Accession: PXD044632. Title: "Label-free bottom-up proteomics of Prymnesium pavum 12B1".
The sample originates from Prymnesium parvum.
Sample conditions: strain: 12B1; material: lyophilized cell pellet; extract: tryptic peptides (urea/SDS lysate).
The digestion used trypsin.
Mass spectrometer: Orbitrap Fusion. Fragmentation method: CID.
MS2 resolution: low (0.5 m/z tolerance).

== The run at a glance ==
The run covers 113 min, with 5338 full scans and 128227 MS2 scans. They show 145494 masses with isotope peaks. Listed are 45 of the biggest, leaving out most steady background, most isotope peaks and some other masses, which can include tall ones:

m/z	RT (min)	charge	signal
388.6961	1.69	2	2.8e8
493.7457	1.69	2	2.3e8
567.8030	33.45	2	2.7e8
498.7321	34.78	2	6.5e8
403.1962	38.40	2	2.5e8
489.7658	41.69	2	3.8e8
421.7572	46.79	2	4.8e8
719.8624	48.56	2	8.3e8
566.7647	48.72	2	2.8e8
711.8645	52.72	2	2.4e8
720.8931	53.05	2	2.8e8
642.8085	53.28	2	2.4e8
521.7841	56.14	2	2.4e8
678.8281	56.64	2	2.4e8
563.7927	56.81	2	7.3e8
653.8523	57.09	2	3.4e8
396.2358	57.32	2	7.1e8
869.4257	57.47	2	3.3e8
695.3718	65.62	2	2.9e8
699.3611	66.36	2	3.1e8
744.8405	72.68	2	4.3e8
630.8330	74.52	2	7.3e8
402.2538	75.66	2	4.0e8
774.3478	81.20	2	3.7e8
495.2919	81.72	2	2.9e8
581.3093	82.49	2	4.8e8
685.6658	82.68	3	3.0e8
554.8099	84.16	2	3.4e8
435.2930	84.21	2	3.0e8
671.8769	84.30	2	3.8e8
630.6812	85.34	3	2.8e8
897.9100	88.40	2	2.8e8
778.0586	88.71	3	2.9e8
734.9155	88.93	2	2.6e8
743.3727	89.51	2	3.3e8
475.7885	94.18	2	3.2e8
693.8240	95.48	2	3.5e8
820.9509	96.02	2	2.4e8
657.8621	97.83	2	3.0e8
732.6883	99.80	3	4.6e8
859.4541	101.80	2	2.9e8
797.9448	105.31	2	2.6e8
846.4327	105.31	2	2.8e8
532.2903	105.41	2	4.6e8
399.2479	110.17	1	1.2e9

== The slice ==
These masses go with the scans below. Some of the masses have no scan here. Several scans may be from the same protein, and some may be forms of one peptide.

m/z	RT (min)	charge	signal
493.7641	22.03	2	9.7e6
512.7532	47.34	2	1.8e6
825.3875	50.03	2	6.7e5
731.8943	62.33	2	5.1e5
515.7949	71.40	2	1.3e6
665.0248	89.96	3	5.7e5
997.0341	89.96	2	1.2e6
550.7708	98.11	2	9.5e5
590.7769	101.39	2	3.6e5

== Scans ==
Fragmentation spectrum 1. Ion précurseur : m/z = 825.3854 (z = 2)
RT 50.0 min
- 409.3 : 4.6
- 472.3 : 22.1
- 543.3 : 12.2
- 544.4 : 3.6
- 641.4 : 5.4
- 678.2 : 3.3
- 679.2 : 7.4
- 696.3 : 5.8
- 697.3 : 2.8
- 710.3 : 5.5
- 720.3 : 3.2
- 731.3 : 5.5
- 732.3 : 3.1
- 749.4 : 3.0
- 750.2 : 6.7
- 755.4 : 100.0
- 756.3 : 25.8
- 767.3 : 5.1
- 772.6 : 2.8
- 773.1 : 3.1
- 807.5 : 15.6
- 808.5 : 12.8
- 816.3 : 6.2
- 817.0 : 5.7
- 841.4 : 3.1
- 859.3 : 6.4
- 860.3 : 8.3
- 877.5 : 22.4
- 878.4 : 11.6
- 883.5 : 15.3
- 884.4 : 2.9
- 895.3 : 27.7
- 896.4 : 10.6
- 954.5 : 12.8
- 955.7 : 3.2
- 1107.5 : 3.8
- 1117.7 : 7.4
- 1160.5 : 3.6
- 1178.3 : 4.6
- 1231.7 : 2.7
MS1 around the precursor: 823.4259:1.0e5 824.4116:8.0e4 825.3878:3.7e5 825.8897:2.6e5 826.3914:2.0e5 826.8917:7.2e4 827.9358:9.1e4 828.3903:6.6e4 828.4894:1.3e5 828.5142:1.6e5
Assignments: y4 (472.3), y5 (543.3), y5 13C (544.4), y6-17 (641.4), b6-18 (678.2), b6-17 (679.2), b6 (696.3), b6 13C (697.3), b7-18 (749.4), b7-17 (750.2), y7 (755.4), y7 13C (756.3), b7 (767.3), b8-18 (877.5), y8 (883.5), y8 13C (884.4), b8 (895.3), b8 13C (896.4), y9 (954.5), y9 13C (955.7), b10 (1107.5), y10 (1117.7), b11-18 (1160.5), y11 (1231.7)
Leading candidate: TTSENYAQPDAPLSR, confident

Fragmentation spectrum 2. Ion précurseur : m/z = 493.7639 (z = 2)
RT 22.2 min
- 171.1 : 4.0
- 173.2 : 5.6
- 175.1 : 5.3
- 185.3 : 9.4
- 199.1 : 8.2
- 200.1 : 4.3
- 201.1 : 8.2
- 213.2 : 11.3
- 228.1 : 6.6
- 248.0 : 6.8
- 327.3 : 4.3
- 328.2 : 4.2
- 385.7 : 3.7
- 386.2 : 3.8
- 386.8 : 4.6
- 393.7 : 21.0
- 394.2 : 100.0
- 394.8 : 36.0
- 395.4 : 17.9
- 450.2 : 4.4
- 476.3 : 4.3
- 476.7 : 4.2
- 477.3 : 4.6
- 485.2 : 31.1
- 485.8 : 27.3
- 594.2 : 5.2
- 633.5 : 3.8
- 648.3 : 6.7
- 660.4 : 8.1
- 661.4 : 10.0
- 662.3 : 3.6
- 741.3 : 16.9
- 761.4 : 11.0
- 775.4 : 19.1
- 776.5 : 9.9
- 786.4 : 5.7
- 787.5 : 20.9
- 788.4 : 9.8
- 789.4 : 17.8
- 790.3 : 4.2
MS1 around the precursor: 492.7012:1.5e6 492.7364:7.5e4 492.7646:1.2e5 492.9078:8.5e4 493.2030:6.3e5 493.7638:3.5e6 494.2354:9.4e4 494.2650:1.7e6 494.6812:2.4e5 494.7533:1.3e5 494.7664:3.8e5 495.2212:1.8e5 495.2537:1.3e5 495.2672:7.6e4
Assignments: none made
Leading candidate: unassigned

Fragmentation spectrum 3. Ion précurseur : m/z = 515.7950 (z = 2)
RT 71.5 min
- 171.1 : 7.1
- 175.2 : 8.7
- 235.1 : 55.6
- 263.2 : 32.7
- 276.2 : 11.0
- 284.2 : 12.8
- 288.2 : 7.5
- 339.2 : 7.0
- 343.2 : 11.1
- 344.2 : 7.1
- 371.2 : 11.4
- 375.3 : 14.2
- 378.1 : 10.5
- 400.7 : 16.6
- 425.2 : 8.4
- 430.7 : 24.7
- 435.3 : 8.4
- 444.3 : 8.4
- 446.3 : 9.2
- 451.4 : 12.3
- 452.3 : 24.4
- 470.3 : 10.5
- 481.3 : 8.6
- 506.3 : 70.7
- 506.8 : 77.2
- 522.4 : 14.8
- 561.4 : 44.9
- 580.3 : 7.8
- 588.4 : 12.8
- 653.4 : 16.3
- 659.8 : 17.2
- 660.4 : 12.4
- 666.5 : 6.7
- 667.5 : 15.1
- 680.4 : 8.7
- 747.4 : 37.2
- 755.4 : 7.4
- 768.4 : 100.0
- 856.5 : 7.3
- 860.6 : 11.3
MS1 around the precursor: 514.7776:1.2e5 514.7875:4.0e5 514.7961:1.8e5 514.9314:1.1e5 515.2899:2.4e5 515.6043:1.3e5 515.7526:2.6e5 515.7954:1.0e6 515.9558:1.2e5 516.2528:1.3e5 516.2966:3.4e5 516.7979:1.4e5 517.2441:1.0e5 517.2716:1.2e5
Assignments: b2 (171.1), y1 (175.2), y2 (276.2), b3 (284.2), a4 (343.2), b4 (371.2), y3 (375.3), y8^2 (430.7), y4 (446.3), b5-18 (452.3), b5 (470.3), p-18^2 (506.8), y5 (561.4), y6 (660.4), y7 (747.4), b8 (755.4), b9 (856.5), y8 (860.6)
Leading candidate: GLLSVDAVTR, confident

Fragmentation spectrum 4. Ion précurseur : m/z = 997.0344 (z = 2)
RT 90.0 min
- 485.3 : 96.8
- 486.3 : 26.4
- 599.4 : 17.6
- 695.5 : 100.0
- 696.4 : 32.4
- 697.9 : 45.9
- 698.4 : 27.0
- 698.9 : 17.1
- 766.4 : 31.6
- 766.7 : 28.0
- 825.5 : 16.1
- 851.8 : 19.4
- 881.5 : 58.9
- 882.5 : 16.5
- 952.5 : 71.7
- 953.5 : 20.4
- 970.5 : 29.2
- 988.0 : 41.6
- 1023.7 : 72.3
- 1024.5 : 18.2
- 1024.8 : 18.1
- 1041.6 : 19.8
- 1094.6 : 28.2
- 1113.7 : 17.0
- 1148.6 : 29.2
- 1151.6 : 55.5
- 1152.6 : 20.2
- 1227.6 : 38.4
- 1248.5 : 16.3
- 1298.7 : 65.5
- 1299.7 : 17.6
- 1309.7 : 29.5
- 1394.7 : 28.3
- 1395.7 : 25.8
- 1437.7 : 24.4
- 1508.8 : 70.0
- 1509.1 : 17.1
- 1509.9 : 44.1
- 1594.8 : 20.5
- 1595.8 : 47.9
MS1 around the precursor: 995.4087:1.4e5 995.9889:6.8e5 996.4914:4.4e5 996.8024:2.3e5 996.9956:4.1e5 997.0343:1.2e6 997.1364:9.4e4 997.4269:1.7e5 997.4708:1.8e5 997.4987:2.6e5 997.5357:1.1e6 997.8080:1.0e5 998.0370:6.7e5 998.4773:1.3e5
Assignments: y5 (485.3), y5 13C (486.3), y7 (695.5), y7 13C (696.4), y8 (766.4), b8-17 (825.5), y9 (881.5), y10 (952.5), b10 (970.5), p-18^2 (988.0), y11 (1023.7), b11 (1041.6), y12 (1094.6), y13 (1151.6), y13 13C (1152.6), b13 (1227.6), b14 (1298.7), b14 13C (1299.7), y15 (1309.7), y16 (1437.7), b16 (1508.8)
Leading candidate: LSEILQSAGAAADAPLPGGVR, confident

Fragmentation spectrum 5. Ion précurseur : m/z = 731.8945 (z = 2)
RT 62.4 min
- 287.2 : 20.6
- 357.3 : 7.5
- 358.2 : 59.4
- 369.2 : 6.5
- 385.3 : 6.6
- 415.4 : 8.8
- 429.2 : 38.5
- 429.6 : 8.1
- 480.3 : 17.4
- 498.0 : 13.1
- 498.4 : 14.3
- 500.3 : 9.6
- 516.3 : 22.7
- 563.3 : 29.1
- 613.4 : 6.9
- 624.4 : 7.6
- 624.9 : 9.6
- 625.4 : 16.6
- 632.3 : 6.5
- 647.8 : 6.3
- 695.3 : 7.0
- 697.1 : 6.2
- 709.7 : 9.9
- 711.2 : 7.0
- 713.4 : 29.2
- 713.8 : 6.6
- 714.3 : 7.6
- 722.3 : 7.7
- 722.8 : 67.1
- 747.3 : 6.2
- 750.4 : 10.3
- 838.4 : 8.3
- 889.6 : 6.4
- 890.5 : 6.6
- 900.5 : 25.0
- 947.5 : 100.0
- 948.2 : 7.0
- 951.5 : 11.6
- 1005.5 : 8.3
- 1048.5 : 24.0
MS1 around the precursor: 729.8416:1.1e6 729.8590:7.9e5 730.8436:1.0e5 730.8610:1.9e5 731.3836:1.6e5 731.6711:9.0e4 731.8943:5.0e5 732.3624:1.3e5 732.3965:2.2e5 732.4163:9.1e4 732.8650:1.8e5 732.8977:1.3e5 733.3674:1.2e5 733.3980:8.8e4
Assignments: y3 (369.2), b4 (415.4), b5-18 (498.4), b5 (516.3), y5 (563.3), b6 (613.4), p-18^2 (722.8), b9 (900.5), y9 (947.5), y10 (1048.5)
Leading candidate: STLLTPADTPPPPR, probable

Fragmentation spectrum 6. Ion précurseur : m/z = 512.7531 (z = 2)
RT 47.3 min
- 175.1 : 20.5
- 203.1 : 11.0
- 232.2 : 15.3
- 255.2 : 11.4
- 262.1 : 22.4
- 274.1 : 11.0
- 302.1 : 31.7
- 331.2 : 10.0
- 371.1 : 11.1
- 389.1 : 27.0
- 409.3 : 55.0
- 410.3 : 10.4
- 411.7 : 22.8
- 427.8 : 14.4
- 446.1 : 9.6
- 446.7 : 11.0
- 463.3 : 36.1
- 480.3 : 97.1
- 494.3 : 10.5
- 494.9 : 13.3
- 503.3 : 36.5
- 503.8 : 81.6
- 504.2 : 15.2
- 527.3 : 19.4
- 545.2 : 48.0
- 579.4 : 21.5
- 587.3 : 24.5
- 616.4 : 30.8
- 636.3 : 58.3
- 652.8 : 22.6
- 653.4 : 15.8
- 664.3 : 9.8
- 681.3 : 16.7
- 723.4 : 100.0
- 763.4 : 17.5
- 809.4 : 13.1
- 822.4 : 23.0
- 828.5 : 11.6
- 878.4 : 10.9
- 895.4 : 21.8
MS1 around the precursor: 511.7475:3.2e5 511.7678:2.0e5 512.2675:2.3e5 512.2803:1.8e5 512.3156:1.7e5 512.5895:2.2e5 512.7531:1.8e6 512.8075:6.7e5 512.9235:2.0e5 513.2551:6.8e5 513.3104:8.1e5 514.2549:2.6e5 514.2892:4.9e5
Assignments: y1 (175.1), b2 (203.1), y2 (262.1), a3 (274.1), b3 (302.1), b4-18 (371.1), b4 (389.1), y3 (409.3), y3 13C (410.3), y8^2 (411.7), b5 (446.1), y4-17 (463.3), y4 (480.3), p-18^2 (503.8), b6-18 (527.3), b6 (545.2), y5 (579.4), b7 (616.4), y6 (636.3), y7 (723.4), b8 (763.4), y8 (822.4)
Leading candidate: SDVSGVAFSR, confident

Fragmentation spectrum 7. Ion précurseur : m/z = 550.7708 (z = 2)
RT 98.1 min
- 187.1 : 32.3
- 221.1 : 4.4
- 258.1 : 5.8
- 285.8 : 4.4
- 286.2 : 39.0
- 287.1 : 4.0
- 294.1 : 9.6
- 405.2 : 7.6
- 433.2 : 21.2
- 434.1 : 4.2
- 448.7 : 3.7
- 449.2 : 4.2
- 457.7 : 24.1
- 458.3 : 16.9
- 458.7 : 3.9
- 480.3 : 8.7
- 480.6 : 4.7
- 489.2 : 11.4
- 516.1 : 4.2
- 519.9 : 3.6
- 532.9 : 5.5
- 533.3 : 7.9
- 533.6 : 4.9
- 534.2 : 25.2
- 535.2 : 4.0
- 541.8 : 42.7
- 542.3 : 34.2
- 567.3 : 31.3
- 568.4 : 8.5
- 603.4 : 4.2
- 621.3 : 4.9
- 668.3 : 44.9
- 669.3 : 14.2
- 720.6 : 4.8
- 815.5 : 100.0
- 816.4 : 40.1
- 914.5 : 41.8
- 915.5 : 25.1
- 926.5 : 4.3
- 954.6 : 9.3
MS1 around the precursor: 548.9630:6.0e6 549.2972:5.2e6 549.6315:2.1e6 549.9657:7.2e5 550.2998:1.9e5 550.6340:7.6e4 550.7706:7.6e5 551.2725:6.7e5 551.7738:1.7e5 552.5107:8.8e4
Assignments: b2 (187.1), a3 (258.1), b3 (286.2), y2 (294.1), a4 (405.2), b4 (433.2), b4 13C (434.1), y7^2 (457.7), y3 (480.3), b5 (534.2), b5 13C (535.2), p-18^2 (541.8), y4 (567.3), y4 13C (568.4), b6-18 (603.4), b6 (621.3), y5 (668.3), y5 13C (669.3), y6 (815.5), y6 13C (816.4), y7 (914.5), y7 13C (915.5), a8 (926.5), b8 (954.6)
Leading candidate: GEVFTSWFK, confident

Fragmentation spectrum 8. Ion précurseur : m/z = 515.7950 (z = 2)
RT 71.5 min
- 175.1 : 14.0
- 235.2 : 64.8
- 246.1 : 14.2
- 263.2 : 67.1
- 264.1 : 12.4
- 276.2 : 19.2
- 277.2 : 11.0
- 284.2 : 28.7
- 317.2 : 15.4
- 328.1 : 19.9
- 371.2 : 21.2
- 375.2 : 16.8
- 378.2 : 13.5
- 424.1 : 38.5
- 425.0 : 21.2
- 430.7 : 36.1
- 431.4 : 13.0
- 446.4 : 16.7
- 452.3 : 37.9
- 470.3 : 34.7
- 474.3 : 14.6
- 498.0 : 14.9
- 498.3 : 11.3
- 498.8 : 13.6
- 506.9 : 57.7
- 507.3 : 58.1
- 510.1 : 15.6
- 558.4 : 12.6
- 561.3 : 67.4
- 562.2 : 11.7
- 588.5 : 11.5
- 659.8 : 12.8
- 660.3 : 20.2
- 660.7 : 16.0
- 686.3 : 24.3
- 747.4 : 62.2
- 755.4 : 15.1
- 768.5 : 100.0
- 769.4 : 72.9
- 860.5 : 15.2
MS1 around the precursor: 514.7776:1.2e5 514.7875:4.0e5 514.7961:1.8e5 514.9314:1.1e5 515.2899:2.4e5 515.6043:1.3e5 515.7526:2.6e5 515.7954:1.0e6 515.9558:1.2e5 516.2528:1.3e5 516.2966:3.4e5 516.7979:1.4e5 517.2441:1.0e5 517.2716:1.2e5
Same precursor as scan 3 and at about the same time. Shared peaks include that scan's y2, y3, y4, y5, y6, y7, y8 and y8^2.
Assignments: y1 (175.1), y2 (276.2), b3 (284.2), b4 (371.2), y3 (375.2), y8^2 (430.7), y4 (446.4), b5-18 (452.3), b5 (470.3), p-18^2 (506.9), y5 (561.3), y5 13C (562.2), y6 (660.3), y7 (747.4), b8 (755.4), y8 (860.5)
Leading candidate: GLLSVDAVTR, confident

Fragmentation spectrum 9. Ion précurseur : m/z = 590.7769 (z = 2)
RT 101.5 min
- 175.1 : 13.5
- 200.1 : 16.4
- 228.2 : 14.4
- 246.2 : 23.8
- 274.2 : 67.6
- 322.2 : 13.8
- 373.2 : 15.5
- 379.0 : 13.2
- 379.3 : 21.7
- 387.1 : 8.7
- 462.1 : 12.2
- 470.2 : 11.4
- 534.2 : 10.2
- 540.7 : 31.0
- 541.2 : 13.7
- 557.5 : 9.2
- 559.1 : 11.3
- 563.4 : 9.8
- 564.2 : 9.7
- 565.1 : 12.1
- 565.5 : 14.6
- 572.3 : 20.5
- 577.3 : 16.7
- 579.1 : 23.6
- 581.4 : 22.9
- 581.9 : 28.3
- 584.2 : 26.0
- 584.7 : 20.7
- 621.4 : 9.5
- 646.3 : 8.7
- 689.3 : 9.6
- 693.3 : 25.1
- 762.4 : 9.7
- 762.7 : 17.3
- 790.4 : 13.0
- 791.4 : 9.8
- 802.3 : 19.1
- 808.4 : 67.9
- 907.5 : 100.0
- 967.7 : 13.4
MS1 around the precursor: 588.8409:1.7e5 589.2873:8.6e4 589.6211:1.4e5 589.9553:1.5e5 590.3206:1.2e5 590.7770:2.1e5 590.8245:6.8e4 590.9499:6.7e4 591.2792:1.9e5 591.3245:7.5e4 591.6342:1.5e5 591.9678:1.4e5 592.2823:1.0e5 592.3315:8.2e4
Assignments: y1 (175.1), a2 (246.2), b2 (274.2), y2 (322.2), b3 (373.2), y3 (379.3), b4-18 (470.2), y4 (565.1), p-18^2 (581.9), y5 (693.3), y6-18 (790.4), b6 (802.3), y6 (808.4), y7 (907.5)
Leading candidate: SWVDQWGFR, confident

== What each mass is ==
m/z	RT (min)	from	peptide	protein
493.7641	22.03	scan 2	no label	-
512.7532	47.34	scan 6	SDVSGVAFSR	Pyruvate, water dikinase (A0AB34IRL0)
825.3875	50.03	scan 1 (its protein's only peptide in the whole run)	TTSENYAQPDAPLSR	Zeta toxin domain-containing protein (A0AB34KCP7) (rests on one peptide)
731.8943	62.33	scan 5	STLLTPADTPPPPR	Pyruvate, water dikinase (A0AB34IRL0)
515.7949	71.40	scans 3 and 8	GLLSVDAVTR	Pyruvate, water dikinase (A0AB34IRL0)
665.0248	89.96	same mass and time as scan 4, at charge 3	LSEILQSAGAAADAPLPGGVR	Pyruvate, water dikinase (A0AB34IRL0)
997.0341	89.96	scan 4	LSEILQSAGAAADAPLPGGVR	Pyruvate, water dikinase (A0AB34IRL0)
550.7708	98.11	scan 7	GEVFTSWFK	Acetyl-coenzyme A synthetase (A0AB34K5T0)
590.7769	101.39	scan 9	SWVDQWGFR	Pyruvate, water dikinase (A0AB34IRL0)

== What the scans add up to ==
- Scans 3, 4, 5, 6, 8 and 9: 5 peptides of Pyruvate, water dikinase (AB1Y20_008811, A0AB34IRL0). These scans cover residues 62-82, 230-239, 680-688, 1030-1043 and 1217-1226 of its 1433 residues.